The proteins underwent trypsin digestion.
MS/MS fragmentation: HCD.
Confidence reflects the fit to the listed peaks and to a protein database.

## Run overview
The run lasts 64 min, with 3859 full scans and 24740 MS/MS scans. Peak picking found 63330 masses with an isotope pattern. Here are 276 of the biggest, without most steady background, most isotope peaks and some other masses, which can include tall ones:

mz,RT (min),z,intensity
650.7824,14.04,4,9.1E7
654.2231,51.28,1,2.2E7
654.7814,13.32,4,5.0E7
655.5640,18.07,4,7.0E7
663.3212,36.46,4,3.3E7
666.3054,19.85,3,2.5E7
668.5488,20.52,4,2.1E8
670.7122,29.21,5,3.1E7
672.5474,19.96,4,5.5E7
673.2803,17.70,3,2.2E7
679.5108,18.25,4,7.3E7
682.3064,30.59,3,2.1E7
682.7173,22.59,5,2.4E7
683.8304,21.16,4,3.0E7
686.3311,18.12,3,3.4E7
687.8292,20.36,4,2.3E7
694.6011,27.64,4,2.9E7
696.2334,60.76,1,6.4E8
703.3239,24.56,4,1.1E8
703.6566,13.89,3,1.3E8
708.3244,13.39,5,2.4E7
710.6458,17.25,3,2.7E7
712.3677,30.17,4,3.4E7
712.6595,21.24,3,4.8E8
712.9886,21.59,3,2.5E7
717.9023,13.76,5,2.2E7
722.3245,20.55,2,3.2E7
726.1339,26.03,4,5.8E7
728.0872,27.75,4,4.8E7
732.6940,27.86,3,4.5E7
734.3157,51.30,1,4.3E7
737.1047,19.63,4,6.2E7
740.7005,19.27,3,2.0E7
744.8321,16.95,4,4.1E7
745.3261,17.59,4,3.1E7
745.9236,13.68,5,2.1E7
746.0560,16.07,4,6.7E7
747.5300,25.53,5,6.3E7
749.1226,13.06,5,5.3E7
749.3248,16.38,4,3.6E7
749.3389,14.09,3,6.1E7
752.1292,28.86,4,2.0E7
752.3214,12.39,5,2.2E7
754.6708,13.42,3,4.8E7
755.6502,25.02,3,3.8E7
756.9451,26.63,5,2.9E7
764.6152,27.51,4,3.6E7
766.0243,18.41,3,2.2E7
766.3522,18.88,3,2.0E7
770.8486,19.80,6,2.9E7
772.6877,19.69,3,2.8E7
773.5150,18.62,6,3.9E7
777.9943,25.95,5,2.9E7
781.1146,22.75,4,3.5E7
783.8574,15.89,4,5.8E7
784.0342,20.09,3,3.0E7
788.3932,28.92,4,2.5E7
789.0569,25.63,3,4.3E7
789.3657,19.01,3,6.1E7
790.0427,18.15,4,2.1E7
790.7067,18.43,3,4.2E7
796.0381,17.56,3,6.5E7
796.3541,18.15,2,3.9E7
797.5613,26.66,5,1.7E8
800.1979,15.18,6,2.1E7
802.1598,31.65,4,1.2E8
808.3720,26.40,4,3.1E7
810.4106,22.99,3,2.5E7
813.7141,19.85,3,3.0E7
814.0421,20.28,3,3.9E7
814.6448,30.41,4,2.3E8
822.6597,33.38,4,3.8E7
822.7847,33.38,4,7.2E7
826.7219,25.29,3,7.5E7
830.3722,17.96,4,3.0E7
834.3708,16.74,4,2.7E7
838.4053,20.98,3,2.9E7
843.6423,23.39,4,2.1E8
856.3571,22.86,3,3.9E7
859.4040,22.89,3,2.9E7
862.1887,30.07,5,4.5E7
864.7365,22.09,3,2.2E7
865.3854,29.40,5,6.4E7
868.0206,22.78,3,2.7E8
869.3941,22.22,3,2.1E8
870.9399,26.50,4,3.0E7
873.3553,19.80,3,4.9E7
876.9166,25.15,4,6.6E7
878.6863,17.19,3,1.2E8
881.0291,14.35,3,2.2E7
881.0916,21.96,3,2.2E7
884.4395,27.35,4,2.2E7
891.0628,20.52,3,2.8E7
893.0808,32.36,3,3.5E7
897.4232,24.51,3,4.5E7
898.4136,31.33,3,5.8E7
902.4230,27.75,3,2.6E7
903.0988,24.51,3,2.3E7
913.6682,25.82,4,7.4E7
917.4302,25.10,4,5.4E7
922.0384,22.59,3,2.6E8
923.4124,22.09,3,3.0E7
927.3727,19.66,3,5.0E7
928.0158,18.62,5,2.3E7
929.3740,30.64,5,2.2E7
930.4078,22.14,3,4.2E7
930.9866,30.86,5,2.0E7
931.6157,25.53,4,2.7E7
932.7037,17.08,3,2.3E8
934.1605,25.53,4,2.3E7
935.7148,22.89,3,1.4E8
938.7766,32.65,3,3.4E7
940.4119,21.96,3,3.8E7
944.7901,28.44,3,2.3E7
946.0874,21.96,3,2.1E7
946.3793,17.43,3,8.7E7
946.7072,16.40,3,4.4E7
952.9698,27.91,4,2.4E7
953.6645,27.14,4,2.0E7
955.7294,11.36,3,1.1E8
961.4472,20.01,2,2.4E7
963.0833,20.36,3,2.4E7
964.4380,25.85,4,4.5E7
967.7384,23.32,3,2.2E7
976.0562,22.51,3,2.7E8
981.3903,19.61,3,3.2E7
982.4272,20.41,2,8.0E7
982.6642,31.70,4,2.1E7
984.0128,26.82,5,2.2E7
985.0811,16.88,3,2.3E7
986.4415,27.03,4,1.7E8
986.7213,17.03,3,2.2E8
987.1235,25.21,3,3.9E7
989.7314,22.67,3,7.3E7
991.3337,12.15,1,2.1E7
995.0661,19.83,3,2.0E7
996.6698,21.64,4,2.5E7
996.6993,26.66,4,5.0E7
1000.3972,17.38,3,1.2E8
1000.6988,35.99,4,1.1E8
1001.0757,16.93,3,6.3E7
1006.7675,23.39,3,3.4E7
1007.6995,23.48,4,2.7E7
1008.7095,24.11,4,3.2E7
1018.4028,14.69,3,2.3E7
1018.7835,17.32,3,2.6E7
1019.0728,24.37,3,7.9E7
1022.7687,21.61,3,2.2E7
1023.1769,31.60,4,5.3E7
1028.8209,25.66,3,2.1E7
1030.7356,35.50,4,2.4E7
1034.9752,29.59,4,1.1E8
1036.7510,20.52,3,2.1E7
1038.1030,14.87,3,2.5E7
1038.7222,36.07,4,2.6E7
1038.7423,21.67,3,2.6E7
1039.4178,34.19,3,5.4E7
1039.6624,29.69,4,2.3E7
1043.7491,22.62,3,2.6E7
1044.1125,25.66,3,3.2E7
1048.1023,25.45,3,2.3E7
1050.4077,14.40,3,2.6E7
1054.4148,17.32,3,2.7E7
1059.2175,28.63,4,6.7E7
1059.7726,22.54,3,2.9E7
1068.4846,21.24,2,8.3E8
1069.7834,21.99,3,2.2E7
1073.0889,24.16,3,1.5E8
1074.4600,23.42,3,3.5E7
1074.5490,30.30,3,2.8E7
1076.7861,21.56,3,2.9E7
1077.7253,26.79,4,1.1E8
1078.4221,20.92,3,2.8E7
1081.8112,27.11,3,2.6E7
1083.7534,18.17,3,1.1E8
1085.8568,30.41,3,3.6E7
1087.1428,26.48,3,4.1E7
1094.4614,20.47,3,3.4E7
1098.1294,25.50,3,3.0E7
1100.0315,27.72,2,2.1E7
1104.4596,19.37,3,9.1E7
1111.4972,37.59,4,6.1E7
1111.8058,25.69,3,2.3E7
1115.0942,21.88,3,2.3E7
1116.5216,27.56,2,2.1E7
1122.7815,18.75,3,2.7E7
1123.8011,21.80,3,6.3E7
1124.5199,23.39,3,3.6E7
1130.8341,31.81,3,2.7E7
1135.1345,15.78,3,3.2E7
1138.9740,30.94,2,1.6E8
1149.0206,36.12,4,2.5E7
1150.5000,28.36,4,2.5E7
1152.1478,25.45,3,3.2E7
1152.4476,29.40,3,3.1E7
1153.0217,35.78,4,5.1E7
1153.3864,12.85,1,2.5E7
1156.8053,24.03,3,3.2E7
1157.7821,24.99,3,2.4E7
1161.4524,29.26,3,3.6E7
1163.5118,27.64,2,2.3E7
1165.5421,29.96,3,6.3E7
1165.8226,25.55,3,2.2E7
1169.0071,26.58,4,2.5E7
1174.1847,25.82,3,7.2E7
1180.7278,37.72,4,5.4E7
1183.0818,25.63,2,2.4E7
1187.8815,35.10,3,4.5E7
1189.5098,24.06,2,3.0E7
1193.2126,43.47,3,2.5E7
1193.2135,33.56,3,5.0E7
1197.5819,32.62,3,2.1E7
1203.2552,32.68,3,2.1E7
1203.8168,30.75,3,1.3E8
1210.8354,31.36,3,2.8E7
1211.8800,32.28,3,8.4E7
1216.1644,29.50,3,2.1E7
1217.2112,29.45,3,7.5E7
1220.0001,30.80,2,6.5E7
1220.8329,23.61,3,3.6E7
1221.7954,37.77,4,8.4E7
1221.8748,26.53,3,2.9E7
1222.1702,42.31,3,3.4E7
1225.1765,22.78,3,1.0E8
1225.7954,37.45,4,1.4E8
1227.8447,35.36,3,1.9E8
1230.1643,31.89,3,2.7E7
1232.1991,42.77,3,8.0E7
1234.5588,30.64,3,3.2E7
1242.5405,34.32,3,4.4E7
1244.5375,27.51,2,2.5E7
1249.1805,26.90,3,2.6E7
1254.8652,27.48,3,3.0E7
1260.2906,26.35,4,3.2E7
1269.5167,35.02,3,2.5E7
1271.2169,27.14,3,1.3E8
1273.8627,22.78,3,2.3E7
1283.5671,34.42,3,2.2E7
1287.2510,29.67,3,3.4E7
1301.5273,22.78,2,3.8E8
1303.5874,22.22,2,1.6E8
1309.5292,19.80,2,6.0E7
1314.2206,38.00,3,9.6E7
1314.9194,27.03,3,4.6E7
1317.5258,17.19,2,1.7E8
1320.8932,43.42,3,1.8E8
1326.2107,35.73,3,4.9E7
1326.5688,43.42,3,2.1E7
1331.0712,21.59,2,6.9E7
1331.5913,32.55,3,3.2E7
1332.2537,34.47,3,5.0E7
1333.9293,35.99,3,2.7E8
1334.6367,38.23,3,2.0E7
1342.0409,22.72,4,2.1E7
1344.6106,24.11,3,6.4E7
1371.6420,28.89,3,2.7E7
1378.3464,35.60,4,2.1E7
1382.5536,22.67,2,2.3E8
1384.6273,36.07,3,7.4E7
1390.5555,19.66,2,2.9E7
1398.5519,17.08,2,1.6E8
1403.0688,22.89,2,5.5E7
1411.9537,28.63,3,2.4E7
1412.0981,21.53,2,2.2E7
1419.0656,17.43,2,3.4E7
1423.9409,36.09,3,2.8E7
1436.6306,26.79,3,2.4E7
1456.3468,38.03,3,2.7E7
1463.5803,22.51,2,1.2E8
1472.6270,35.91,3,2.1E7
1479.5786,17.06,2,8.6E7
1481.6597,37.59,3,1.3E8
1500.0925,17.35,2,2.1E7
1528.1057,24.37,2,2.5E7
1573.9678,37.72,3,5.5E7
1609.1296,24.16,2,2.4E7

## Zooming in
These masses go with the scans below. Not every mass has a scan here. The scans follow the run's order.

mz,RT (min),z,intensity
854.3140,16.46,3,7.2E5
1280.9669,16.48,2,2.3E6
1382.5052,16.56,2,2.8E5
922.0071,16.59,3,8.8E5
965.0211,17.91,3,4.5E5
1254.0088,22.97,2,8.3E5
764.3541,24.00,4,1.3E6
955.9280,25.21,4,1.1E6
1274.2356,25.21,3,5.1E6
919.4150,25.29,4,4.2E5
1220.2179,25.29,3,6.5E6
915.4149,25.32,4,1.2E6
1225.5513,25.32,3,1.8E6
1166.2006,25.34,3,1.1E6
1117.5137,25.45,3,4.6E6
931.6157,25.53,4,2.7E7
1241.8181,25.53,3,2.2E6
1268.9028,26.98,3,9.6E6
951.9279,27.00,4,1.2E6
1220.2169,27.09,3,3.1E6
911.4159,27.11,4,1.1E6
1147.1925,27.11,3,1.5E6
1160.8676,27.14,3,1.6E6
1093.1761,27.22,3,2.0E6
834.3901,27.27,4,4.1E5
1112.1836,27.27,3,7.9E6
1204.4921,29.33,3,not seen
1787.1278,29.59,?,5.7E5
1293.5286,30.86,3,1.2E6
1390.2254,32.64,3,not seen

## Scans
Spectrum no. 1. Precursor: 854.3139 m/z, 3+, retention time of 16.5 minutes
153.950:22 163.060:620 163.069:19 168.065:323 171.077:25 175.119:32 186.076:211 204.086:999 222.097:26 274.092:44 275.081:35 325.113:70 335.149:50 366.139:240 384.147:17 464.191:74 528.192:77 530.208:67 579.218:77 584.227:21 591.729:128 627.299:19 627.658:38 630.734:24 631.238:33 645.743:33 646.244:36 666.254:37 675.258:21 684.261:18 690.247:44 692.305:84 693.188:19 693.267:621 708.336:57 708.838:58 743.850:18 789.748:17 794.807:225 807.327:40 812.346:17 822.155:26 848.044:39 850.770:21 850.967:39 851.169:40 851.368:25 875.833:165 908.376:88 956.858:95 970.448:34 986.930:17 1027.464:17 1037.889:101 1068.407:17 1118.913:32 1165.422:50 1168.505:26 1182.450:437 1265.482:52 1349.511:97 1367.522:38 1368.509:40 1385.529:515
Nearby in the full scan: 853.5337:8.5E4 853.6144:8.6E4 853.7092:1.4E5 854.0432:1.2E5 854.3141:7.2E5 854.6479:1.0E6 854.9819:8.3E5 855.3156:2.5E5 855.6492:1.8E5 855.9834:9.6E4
Fragment assignments:
- y1, 175.119
- y2, 335.149
- y3, 464.191
- y4, 579.218
- y5, 692.305
- y6, 807.327
- y7, 908.376
- y8, 1068.407
- b2, 275.081
- HexNAc-2H2O, 168.065
- HexNAc-H2O, 186.076
- HexNAc, 204.086
- HexHexNAc, 366.139
- Hex2HexNAc, 528.192
- Y2^3, 530.208
- Y3^3, 584.227
- Y0^2, 591.729
- Y1^2, 693.267
- Y2^2, 794.807
- Y3^2, 875.833
- Y4^2, 956.858
- Y5^2, 1037.889
- Y0, 1182.450
- Y1, 1385.529
Peptide matches: {"N(HexNAc2Hex6)C(cam)TDIDEC(cam)R": "highly likely, 90%"}

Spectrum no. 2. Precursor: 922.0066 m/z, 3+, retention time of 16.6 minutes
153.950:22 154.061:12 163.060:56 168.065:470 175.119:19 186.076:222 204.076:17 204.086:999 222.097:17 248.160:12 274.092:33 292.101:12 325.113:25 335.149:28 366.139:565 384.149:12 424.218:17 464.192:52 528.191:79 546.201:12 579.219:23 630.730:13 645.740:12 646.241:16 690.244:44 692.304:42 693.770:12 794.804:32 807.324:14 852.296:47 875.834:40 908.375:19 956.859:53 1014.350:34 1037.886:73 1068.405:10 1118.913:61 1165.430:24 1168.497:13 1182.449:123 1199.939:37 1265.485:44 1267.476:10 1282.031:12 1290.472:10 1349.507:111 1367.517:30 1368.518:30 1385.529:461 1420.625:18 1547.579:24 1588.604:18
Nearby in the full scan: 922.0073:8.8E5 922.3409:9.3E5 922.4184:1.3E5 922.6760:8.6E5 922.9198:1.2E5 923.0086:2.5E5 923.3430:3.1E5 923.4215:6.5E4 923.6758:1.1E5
Fragment assignments:
- y1, 175.119
- y2, 335.149
- y3, 464.192
- y4, 579.219
- y5, 692.304
- y6, 807.324
- y7, 908.375
- y8, 1068.405
- HexNAc-2H2O, 168.065
- HexNAc-H2O, 186.076
- HexNAc, 204.086
- HexHexNAc, 366.139
- Hex2HexNAc, 528.191
- Y2^2, 794.804
- Y3^2, 875.834
- Y4^2, 956.859
- Y5^2, 1037.886
- Y0, 1182.449
- Y1, 1385.529
- Y2, 1588.604
Peptide matches: {"NC(cam)TDIDEC(cam)R with an N-glycan of about 1582 Da, composition not settled": "highly likely, 90%"}

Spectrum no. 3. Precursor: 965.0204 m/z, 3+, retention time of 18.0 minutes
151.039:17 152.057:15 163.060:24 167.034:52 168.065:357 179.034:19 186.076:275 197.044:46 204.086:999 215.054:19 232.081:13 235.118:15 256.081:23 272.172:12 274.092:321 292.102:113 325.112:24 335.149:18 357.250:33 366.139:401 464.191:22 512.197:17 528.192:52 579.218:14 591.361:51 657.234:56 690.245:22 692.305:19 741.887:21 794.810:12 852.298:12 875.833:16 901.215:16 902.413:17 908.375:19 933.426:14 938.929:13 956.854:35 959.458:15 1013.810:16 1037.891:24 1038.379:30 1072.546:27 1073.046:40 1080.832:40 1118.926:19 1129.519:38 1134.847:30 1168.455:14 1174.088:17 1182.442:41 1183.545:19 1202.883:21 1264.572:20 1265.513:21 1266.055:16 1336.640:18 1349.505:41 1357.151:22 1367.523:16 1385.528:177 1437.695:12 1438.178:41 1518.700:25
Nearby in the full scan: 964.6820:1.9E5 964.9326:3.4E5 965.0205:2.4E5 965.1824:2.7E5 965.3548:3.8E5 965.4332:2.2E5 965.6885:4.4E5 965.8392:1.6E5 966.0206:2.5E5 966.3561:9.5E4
Fragment assignments:
- y2, 335.149
- y3, 464.191
- y4, 579.218
- y5, 692.305
- y7, 908.375
- HexNAc-2H2O, 168.065
- HexNAc-H2O, 186.076
- HexNAc, 204.086
- NeuAc-H2O, 274.092
- NeuAc, 292.102
- HexHexNAc, 366.139
- Hex2HexNAc, 528.192
- HexHexNAcNeuAc, 657.234
- Y2^2, 794.810
- Y3^2, 875.833
- Y4^2, 956.854
- Y5^2, 1037.891
- Y0, 1182.442
- Y1, 1385.528
Peptide matches: {"NC(cam)TDIDEC(cam)R, glycosylated (about 1711 Da of glycan, composition uncertain)": "highly likely, 90%"}

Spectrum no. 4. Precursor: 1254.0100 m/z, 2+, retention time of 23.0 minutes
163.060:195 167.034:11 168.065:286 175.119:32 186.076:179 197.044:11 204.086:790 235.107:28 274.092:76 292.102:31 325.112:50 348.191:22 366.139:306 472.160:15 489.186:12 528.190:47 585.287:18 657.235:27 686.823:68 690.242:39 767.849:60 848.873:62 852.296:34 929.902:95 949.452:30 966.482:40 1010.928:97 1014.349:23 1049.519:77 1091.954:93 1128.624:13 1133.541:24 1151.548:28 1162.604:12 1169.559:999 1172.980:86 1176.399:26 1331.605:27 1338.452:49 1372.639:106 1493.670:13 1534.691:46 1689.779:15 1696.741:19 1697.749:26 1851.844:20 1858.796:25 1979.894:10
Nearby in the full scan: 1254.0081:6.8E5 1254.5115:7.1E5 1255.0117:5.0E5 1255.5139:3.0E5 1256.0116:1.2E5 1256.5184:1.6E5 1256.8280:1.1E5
Fragment assignments:
- y1, 175.119
- b2, 235.107
- b3, 348.191
- y4-NH3, 489.186
- HexNAc-2H2O, 168.065
- HexNAc-H2O, 186.076
- HexNAc, 204.086
- HexHexNAc, 366.139
- Hex2HexNAc, 528.190
- Y1^2, 585.287
- Y2^2, 686.823
- Y3^2, 767.849
- Y4^2, 848.873
- Y5^2, 929.902
- Y0, 966.482
- Y1, 1169.559
- Y2, 1372.639
- Y3, 1534.691
- Y4, 1696.741
- Y5, 1858.796
- Y4 M+1, 1697.749
Peptide matches: {"YALLC(cam)GNR, glycosylated (about 1541 Da of glycan, composition uncertain)": "highly likely, 90%"}

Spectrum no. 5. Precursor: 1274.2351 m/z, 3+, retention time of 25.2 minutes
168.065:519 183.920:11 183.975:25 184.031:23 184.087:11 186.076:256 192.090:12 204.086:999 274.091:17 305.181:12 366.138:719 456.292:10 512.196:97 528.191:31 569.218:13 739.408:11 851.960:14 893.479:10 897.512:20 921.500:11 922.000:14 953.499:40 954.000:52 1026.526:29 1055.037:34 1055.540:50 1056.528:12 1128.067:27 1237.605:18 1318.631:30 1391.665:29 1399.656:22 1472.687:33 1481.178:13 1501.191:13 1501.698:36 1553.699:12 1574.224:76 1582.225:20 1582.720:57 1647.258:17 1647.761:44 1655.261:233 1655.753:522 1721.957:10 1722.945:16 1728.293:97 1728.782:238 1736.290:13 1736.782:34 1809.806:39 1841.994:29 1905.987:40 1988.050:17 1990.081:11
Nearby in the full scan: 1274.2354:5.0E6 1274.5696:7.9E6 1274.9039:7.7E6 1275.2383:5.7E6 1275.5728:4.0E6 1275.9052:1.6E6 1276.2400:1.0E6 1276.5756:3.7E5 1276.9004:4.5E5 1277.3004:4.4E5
Fragment assignments:
- y3, 305.181
- b4, 456.292
- b7, 739.408
- b10-NH3, 1055.540
- HexNAc-2H2O, 168.065
- HexNAc-H2O, 186.076
- HexNAc, 204.086
- HexHexNAc, 366.138
- HexHexNAcFuc, 512.196
- Hex2HexNAc, 528.191
- Y0^2, 851.960
- Y1^2, 953.499
- Y1+Fuc^2, 1026.526
- Y2^2, 1055.037
- Y2+Fuc^2, 1128.067
- Y1, 1905.987
- Y1^2 M+1, 954.000
Peptide matches: {"VTVRPGESVM(ox)VNISAK carrying about 2118 Da of N-glycan of unsettled composition": "highly likely, 90%"}

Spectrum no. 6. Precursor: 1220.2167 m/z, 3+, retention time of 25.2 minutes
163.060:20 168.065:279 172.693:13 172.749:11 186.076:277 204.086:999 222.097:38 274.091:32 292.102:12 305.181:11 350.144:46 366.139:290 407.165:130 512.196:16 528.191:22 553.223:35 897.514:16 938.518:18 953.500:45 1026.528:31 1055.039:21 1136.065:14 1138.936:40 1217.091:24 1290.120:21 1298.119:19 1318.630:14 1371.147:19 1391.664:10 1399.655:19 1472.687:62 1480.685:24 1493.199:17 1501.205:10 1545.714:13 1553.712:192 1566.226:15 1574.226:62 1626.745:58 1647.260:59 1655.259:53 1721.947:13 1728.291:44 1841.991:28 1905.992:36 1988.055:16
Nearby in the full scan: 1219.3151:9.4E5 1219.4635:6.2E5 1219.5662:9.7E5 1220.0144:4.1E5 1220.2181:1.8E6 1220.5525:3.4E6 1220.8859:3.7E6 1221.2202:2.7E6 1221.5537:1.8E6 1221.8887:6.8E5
Fragment assignments: no assignments
Peptide matches: unassigned

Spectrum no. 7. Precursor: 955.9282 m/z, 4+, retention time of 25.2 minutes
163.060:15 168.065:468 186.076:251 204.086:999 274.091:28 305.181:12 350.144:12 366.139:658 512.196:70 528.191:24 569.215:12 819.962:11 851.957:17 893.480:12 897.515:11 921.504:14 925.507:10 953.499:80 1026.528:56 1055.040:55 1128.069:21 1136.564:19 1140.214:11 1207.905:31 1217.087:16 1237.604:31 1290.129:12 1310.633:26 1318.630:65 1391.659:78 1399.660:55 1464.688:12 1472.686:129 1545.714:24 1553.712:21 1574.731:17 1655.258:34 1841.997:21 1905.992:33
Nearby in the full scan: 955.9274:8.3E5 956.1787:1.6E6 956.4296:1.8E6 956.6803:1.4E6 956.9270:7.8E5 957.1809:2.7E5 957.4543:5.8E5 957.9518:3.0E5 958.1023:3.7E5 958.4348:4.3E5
Fragment assignments: no assignments
Peptide matches: no reliable match

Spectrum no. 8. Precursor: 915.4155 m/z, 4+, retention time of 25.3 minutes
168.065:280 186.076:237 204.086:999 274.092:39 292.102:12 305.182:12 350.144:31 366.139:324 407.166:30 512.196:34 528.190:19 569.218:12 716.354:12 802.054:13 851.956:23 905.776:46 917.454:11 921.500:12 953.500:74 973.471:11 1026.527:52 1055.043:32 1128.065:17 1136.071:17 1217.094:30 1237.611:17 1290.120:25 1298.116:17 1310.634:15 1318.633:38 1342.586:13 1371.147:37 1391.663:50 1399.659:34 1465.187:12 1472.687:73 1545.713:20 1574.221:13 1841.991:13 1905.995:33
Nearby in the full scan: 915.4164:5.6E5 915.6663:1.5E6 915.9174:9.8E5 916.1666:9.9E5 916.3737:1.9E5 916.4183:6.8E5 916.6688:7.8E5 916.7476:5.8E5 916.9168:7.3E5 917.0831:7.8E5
Fragment assignments: no assignments
Peptide matches: unidentified

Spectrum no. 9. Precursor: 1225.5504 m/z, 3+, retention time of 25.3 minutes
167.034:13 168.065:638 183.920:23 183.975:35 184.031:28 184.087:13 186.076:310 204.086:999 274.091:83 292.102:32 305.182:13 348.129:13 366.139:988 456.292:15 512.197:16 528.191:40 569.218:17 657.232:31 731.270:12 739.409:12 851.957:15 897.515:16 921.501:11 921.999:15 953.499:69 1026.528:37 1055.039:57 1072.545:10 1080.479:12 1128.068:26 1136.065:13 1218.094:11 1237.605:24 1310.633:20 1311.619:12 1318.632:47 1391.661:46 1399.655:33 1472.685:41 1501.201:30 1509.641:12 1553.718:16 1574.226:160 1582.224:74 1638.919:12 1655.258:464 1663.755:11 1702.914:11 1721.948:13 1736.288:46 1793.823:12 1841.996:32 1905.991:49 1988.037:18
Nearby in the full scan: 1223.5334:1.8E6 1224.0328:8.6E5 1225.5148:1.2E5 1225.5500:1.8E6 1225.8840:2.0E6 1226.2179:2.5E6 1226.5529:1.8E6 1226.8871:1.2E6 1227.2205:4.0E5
Fragment assignments:
- y3, 305.182
- b4, 456.292
- b7, 739.409
- b10, 1072.545
- HexNAc-2H2O, 168.065
- HexNAc-H2O, 186.076
- HexNAc, 204.086
- HexHexNAc, 366.139
- HexHexNAcFuc, 512.197
- Hex2HexNAc, 528.191
- Y0^2, 851.957
- Y1^2, 953.499
- Y1+Fuc^2, 1026.528
- Y2^2, 1055.039
- Y2+Fuc^2, 1128.068
- Y3^2, 1136.065
- Y0, 1702.914
- Y1, 1905.991
Peptide matches: {"VTVRPGESVM(ox)VNISAK, glycosylated (about 1972 Da of glycan, composition uncertain)": "highly likely, 90%"}

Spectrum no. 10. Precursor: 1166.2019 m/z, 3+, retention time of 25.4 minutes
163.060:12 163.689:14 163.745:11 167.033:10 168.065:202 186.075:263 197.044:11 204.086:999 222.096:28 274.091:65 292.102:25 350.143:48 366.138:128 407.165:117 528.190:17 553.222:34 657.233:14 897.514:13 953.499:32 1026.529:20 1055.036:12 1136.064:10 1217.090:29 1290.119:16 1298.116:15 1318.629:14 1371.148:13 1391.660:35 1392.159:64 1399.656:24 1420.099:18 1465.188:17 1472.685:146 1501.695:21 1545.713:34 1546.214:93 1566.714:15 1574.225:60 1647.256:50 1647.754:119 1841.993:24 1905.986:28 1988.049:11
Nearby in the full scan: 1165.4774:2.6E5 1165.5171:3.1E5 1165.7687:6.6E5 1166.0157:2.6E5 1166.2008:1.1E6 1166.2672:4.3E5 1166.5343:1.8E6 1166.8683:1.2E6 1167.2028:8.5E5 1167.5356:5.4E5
Fragment assignments: no assignments
Peptide matches: no peptide assigned

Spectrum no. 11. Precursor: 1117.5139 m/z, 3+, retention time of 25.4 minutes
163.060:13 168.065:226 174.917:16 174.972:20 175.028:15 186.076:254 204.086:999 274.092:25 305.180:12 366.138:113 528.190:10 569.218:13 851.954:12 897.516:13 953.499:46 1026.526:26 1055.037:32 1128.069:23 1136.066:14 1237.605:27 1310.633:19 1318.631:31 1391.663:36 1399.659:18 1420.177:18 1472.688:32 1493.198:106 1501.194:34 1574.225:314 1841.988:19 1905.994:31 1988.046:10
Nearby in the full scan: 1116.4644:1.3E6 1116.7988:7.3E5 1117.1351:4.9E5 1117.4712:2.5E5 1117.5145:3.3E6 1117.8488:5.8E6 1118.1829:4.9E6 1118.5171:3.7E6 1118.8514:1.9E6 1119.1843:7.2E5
Fragment assignments: no assignments
Peptide matches: not identified

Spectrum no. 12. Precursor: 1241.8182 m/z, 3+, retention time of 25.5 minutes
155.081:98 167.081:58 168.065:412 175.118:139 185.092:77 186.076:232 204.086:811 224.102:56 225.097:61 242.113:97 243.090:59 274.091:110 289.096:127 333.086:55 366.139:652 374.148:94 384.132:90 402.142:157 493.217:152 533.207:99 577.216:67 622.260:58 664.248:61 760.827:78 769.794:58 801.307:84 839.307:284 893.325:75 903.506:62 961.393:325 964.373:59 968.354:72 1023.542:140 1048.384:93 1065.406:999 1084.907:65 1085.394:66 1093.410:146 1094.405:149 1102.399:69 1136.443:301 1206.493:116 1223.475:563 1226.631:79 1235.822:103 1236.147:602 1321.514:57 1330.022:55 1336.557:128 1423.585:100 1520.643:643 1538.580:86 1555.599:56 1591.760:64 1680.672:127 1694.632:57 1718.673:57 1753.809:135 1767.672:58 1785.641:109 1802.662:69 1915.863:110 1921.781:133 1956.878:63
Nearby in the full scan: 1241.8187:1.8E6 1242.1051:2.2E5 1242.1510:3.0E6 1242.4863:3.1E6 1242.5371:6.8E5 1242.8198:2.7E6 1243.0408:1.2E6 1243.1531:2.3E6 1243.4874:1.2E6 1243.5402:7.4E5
Fragment assignments:
- y1, 175.118
- y4, 493.217
- y5, 622.260
- y7, 839.307
- y8, 968.354
- y9, 1065.406
- y9^2, 533.207
- y10, 1136.443
- y11, 1223.475
- y12, 1336.557
- y13, 1423.585
- y14, 1520.643
- y14^2, 760.827
- y15, 1680.672
- y18, 1921.781
- y18^2, 961.393
- b2, 289.096
- b13, 1555.599
- b15, 1802.662
- b19^2, 1102.399
- b24^2, 1330.022
- y9-NH3, 1048.384
- b5-NH3, 577.216
- b6-NH3, 664.248
- b7-NH3, 801.307
- b8-NH3, 964.373
- b9-NH3, 1093.410
- b10-NH3, 1206.493
- b13-NH3, 1538.580
- b13-NH3^2, 769.794
- b15-NH3, 1785.641
- b15-NH3^2, 893.325
- b24-NH3^2, 1321.514
- p-H2O^3, 1235.822
- p-NH3^3, 1236.147
- int(PG), 155.081
- int(PS-H2O), 167.081
- int(PS), 185.092
- int(PGS-H2O), 224.102
- int(HS), 225.097
- int(PGS), 242.113
- int(C(cam)GD), 333.086
- int(SC(cam)PG), 402.142
- b9-NH3 M+1, 1094.405
Peptide matches: {"QC(cam)PAHSHYELC(cam)GDSC(cam)PGSC(cam)PSLSAPEGC(cam)ESAC(cam)R": "highly likely, 90%"}

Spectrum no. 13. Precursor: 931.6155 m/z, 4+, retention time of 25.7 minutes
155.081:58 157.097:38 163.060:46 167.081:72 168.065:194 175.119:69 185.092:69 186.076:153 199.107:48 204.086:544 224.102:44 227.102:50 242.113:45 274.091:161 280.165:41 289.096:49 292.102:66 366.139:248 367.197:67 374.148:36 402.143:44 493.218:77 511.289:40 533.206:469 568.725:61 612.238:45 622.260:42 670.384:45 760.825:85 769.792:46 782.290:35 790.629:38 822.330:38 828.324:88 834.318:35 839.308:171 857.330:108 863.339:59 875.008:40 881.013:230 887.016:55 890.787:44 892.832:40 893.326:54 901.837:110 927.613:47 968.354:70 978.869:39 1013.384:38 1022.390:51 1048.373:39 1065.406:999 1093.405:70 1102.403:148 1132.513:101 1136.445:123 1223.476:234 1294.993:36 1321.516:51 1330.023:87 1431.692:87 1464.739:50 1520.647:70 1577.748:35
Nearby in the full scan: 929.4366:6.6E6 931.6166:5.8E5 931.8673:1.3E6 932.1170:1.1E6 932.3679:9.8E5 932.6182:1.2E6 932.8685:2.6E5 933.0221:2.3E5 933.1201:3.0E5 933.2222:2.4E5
Same neutral mass as scan 12, in a different charge state and at about the same time. Recurring here: scan 12's y7, y8, y9, y9^2, y10, y11, y14 and y14^2.
Fragment assignments:
- y1, 175.119
- y4, 493.218
- y5, 622.260
- y6, 782.290
- y7, 839.308
- y8, 968.354
- y9, 1065.406
- y9^2, 533.206
- y10, 1136.445
- y10^2, 568.725
- y11, 1223.476
- y11^2, 612.238
- y14, 1520.647
- y14^2, 760.825
- b2, 289.096
- b15^2, 901.837
- b17^2, 978.869
- b18^2, 1022.390
- b19^2, 1102.403
- b23^3, 863.339
- b24^2, 1330.023
- b24^3, 887.016
- y9-NH3, 1048.373
- b9-NH3, 1093.405
- b13-NH3^2, 769.792
- b15-H2O^2, 892.832
- b15-NH3^2, 893.326
- b18-H2O^2, 1013.384
- b24-NH3^2, 1321.516
- int(PG), 155.081
- int(PS-CO), 157.097
- int(PS-H2O), 167.081
- int(PS), 185.092
- int(PE-CO), 199.107
- int(PGS-H2O), 224.102
- int(PE), 227.102
- int(PGS), 242.113
- int(SC(cam)PG), 402.143
Peptide matches: {"QC(cam)PAHSHYELC(cam)GDSC(cam)PGSC(cam)PSLSAPEGC(cam)ESAC(cam)R": "highly likely, 90%"}

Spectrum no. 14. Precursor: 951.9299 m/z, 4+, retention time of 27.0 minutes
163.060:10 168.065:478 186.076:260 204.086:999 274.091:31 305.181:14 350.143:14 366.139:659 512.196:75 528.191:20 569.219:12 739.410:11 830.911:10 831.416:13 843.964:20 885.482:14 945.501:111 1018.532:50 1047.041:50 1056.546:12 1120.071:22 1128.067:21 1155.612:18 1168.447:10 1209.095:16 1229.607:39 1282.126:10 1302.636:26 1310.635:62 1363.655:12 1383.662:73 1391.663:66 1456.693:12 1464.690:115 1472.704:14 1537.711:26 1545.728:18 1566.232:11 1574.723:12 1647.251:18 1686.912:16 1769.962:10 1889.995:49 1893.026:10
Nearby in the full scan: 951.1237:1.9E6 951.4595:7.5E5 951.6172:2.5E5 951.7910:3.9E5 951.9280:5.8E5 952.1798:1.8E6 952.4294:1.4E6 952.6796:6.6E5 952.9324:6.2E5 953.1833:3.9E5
Fragment assignments:
- y3, 305.181
- b7, 739.410
- b10, 1056.546
- b11, 1155.612
- HexNAc-2H2O, 168.065
- HexNAc-H2O, 186.076
- HexNAc, 204.086
- HexHexNAc, 366.139
- HexHexNAcFuc, 512.196
- Hex2HexNAc, 528.191
- Y0^2, 843.964
- Y1^2, 945.501
- Y1+Fuc^2, 1018.532
- Y2^2, 1047.041
- Y2+Fuc^2, 1120.071
- Y3^2, 1128.067
- Y4^2, 1209.095
- Y0, 1686.912
- Y1, 1889.995
Peptide matches: {"VTVRPGESVMVNISAK with an N-glycan of about 2118 Da, composition not settled": "highly likely, 90%"}

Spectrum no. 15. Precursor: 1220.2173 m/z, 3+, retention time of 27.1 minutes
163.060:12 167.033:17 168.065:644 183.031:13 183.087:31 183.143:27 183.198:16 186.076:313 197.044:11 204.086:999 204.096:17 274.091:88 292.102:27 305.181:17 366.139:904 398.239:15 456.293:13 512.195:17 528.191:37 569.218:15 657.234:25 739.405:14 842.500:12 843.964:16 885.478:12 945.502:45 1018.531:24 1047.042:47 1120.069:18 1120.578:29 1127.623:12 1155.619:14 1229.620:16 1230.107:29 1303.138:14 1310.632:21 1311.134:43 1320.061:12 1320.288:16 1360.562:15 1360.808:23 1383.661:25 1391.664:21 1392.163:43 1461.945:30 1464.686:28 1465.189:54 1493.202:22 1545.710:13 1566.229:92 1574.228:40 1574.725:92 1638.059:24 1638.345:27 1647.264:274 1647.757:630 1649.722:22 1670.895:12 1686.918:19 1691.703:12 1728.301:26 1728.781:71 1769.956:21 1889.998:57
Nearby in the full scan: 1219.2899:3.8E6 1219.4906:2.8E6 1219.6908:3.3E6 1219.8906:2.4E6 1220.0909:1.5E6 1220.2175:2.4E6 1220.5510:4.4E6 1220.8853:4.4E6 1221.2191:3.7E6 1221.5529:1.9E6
Fragment assignments:
- y3, 305.181
- b4, 456.293
- b7, 739.405
- b11, 1155.619
- a11, 1127.623
- HexNAc-2H2O, 168.065
- HexNAc-H2O, 186.076
- HexNAc, 204.086
- HexHexNAc, 366.139
- HexHexNAcFuc, 512.195
- Hex2HexNAc, 528.191
- Y0^2, 843.964
- Y1^2, 945.502
- Y1+Fuc^2, 1018.531
- Y2^2, 1047.042
- Y2+Fuc^2, 1120.069
- Y0, 1686.918
- Y1, 1889.998
- Y2+Fuc^2 M+1, 1120.578
Peptide matches: {"VTVRPGESVMVNISAK with an N-glycan of about 1972 Da, composition not settled": "highly likely, 90%"}

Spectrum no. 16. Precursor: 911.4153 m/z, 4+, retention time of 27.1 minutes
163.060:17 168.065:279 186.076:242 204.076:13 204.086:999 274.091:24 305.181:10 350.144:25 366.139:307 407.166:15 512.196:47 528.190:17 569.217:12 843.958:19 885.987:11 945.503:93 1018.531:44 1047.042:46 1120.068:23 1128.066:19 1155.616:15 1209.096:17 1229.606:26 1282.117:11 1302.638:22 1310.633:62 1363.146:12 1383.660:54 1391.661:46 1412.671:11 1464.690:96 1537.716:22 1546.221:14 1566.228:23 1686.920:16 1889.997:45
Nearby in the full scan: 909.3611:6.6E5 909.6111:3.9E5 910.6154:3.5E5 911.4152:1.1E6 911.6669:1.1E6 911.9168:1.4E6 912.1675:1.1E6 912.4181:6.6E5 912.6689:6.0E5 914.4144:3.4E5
Fragment assignments: no assignments
Peptide matches: unknown

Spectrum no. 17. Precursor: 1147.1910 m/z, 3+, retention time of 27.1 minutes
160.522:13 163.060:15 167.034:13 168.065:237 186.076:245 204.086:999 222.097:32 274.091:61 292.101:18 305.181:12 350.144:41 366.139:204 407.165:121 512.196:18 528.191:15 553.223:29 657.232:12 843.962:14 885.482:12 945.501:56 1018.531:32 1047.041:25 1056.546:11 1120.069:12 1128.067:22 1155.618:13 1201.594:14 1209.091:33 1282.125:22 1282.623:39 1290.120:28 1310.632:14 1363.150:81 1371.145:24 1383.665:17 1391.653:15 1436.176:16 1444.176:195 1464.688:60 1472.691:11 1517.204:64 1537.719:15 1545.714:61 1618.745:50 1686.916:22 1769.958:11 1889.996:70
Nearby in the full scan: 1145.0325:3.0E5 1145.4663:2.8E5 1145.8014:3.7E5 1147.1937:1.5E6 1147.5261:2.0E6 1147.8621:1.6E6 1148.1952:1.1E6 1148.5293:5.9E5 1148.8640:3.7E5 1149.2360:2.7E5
Fragment assignments:
- y3, 305.181
- b10, 1056.546
- b11, 1155.618
- HexNAc-2H2O, 168.065
- HexNAc-H2O, 186.076
- HexNAc, 204.086
- HexHexNAc, 366.139
- HexHexNAcFuc, 512.196
- Hex2HexNAc, 528.191
- Y0^2, 843.962
- Y1^2, 945.501
- Y1+Fuc^2, 1018.531
- Y2^2, 1047.041
- Y2+Fuc^2, 1120.069
- Y3^2, 1128.067
- Y4^2, 1209.091
- Y5^2, 1290.120
- Y0, 1686.916
- Y1, 1889.996
Peptide matches: {"VTVRPGESVMVNISAK carrying about 1753 Da of N-glycan of unsettled composition": "highly likely, 90%"}

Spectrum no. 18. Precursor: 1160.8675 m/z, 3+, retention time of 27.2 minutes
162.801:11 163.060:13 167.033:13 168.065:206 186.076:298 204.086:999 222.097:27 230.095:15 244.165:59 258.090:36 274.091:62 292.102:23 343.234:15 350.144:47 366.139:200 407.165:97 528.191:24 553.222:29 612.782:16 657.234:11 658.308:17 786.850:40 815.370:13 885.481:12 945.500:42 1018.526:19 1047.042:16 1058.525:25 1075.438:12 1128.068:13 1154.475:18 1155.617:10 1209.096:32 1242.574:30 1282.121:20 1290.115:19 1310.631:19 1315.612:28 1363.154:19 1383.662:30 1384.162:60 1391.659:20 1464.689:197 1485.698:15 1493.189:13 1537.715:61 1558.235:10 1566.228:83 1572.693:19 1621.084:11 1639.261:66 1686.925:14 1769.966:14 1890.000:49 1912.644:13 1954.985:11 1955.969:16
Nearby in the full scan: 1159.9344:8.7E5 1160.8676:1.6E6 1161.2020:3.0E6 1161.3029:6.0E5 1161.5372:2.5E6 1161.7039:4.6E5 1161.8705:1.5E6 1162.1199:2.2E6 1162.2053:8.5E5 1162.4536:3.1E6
Fragment assignments: no assignments
Peptide matches: unassigned

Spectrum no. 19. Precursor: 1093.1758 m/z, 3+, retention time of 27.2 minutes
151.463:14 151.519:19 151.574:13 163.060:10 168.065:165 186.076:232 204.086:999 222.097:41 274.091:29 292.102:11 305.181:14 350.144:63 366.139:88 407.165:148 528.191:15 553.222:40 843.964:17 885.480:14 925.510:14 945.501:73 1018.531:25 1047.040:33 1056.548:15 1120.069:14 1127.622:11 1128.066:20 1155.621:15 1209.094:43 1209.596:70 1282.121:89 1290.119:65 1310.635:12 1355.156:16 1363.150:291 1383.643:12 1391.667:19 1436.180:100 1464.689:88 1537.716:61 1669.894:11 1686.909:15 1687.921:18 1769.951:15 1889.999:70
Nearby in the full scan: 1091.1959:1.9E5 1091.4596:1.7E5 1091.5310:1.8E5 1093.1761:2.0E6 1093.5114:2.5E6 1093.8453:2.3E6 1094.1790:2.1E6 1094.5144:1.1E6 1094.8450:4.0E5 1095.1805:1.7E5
Fragment assignments:
- y3, 305.181
- b9, 925.510
- b10, 1056.548
- b11, 1155.621
- a11, 1127.622
- HexNAc-2H2O, 168.065
- HexNAc-H2O, 186.076
- HexNAc, 204.086
- HexHexNAc, 366.139
- Hex2HexNAc, 528.191
- Y0^2, 843.964
- Y1^2, 945.501
- Y1+Fuc^2, 1018.531
- Y2^2, 1047.040
- Y2+Fuc^2, 1120.069
- Y3^2, 1128.066
- Y4^2, 1209.094
- Y5^2, 1290.119
- Y0, 1686.909
- Y1, 1889.999
- Y4^2 M+1, 1209.596
- Y0 M+1, 1687.921
Peptide matches: {"VTVRPGESVMVNISAK, glycosylated (about 1591 Da of glycan, composition uncertain)": "highly likely, 90%"}

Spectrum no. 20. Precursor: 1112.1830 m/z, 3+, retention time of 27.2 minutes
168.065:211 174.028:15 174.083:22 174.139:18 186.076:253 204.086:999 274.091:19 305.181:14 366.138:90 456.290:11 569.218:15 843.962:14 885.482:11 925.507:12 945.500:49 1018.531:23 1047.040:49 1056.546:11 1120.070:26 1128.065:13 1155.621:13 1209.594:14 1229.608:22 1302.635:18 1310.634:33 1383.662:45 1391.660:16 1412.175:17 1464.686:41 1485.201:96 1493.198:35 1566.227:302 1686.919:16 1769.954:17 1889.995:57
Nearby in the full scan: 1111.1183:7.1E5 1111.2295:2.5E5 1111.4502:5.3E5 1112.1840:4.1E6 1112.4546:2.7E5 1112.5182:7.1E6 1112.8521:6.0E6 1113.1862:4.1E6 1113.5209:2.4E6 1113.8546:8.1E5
Fragment assignments:
- y3, 305.181
- b4, 456.290
- b9, 925.507
- b10, 1056.546
- b11, 1155.621
- HexNAc-2H2O, 168.065
- HexNAc-H2O, 186.076
- HexNAc, 204.086
- HexHexNAc, 366.138
- Y0^2, 843.962
- Y1^2, 945.500
- Y1+Fuc^2, 1018.531
- Y2^2, 1047.040
- Y2+Fuc^2, 1120.070
- Y3^2, 1128.065
- Y0, 1686.919
- Y1, 1889.995
Peptide matches: {"VTVRPGESVMVN(HexNAc5Hex3Fuc1)ISAK": "highly likely, 90%"}

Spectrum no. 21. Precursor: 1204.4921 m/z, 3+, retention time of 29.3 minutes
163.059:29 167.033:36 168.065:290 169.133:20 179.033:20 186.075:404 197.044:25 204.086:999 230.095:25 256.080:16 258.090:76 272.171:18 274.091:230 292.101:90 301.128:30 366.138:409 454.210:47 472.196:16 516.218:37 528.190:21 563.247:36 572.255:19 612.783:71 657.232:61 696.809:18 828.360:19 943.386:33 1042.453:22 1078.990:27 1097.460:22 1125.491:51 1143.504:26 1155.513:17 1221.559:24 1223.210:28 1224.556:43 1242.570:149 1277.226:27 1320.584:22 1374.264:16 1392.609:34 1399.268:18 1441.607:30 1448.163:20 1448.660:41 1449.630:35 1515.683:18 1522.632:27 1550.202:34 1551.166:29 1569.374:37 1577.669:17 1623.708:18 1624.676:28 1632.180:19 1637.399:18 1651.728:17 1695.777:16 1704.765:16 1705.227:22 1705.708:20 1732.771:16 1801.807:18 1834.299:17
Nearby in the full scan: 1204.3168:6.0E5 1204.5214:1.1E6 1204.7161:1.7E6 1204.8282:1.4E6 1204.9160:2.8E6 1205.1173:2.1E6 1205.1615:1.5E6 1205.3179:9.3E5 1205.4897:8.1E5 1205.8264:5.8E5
Fragment assignments: no assignments
Peptide matches: no reliable match

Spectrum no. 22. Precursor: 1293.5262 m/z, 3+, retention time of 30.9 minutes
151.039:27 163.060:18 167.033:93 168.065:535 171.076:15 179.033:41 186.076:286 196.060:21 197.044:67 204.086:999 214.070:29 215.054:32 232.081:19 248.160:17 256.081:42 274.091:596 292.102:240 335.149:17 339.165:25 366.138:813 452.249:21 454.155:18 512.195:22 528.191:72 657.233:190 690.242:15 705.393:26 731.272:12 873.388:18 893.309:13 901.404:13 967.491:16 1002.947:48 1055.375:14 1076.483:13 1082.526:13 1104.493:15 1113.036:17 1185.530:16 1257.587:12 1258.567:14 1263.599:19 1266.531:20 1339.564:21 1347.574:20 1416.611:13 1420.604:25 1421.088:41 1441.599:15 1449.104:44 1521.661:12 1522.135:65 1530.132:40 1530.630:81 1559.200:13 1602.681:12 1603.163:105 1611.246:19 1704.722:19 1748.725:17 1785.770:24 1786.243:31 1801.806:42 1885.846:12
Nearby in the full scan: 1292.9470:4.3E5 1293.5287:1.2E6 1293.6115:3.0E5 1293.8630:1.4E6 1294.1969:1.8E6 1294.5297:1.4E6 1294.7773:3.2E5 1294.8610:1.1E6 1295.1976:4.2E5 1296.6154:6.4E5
Fragment assignments:
- y2, 248.160
- y6, 705.393
- y8, 967.491
- y9, 1082.526
- y12, 1416.611
- HexNAc-2H2O, 168.065
- HexNAc-H2O, 186.076
- HexNAc, 204.086
- HexHexNAc, 366.138
- HexHexNAcFuc, 512.195
- Hex2HexNAc, 528.191
- Y0^2, 901.404
- Y1^2, 1002.947
- Y2^2, 1104.493
- Y3^2, 1185.530
- Y4^2, 1266.531
- Y5^2, 1347.574
- Y0, 1801.806
Peptide matches: {"TAVNC(cam)SSDFDAC(cam)LITK with an N-glycan of about 2077 Da, composition not settled": "highly likely, 90%"}

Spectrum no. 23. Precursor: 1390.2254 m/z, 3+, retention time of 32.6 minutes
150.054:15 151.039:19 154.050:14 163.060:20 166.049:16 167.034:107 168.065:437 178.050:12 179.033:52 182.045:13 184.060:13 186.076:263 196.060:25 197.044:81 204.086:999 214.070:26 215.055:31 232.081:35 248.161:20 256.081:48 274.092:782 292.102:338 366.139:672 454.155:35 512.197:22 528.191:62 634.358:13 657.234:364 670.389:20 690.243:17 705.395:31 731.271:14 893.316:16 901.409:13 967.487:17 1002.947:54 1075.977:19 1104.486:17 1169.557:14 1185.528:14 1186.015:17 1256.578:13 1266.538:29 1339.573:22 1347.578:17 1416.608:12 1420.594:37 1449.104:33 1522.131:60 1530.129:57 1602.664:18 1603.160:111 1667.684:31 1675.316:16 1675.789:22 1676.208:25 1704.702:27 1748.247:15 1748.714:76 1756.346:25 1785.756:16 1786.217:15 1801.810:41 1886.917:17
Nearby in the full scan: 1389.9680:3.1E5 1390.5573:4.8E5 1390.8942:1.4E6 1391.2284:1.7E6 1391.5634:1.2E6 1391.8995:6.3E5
Fragment assignments:
- y2, 248.161
- y5, 634.358
- y6, 705.395
- y8, 967.487
- y10, 1169.557
- y11, 1256.578
- y12, 1416.608
- HexNAc-2H2O, 168.065
- HexNAc-H2O, 186.076
- HexNAc, 204.086
- NeuAc-H2O, 274.092
- NeuAc, 292.102
- HexHexNAc, 366.139
- Hex2HexNAc, 528.191
- HexHexNAcNeuAc, 657.234
- Y0^2, 901.409
- Y1^2, 1002.947
- Y2^2, 1104.486
- Y4^2, 1266.538
- Y0, 1801.810
Peptide matches: {"TAVNC(cam)SSDFDAC(cam)LITK with an N-glycan of about 2367 Da, composition not settled": "highly likely, 90%"}

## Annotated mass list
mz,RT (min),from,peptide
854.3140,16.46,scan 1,N(HexNAc2Hex6)C(cam)TDIDEC(cam)R
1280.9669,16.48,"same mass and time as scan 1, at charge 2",N(HexNAc2Hex6)C(cam)TDIDEC(cam)R
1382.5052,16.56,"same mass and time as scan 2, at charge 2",NC(cam)TDIDEC(cam)R carrying about 1582 Da of N-glycan of unsettled composition
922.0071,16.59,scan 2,NC(cam)TDIDEC(cam)R plus an N-glycan near 1582 Da; its composition is open
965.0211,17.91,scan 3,NC(cam)TDIDEC(cam)R carrying about 1711 Da of N-glycan of unsettled composition
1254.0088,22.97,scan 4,YALLC(cam)GNR plus an N-glycan near 1541 Da; its composition is open
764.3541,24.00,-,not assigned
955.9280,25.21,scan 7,not assigned
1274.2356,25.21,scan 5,"VTVRPGESVM(ox)VNISAK with an N-glycan of about 2118 Da, composition not settled"
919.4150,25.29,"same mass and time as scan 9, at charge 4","VTVRPGESVM(ox)VNISAK with an N-glycan of about 1972 Da, composition not settled"
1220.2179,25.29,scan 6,not assigned
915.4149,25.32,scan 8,not assigned
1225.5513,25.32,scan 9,VTVRPGESVM(ox)VNISAK carrying about 1972 Da of N-glycan of unsettled composition
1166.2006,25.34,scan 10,not assigned
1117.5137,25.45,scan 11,not assigned
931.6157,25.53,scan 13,QC(cam)PAHSHYELC(cam)GDSC(cam)PGSC(cam)PSLSAPEGC(cam)ESAC(cam)R
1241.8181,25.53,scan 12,QC(cam)PAHSHYELC(cam)GDSC(cam)PGSC(cam)PSLSAPEGC(cam)ESAC(cam)R
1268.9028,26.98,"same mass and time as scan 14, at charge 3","VTVRPGESVMVNISAK, glycosylated (about 2118 Da of glycan, composition uncertain)"
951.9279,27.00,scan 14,VTVRPGESVMVNISAK plus an N-glycan near 2118 Da; its composition is open
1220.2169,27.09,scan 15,VTVRPGESVMVNISAK plus an N-glycan near 1972 Da; its composition is open
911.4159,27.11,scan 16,not assigned
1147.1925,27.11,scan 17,VTVRPGESVMVNISAK carrying about 1753 Da of N-glycan of unsettled composition
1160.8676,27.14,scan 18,not assigned
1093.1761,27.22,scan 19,"VTVRPGESVMVNISAK, glycosylated (about 1591 Da of glycan, composition uncertain)"
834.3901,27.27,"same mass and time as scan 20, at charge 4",VTVRPGESVMVN(HexNAc5Hex3Fuc1)ISAK
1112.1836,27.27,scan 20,VTVRPGESVMVN(HexNAc5Hex3Fuc1)ISAK
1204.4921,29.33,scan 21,not assigned
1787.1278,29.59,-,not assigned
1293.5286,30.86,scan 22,TAVNC(cam)SSDFDAC(cam)LITK carrying about 2077 Da of N-glycan of unsettled composition
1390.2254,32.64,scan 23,TAVNC(cam)SSDFDAC(cam)LITK plus an N-glycan near 2367 Da; its composition is open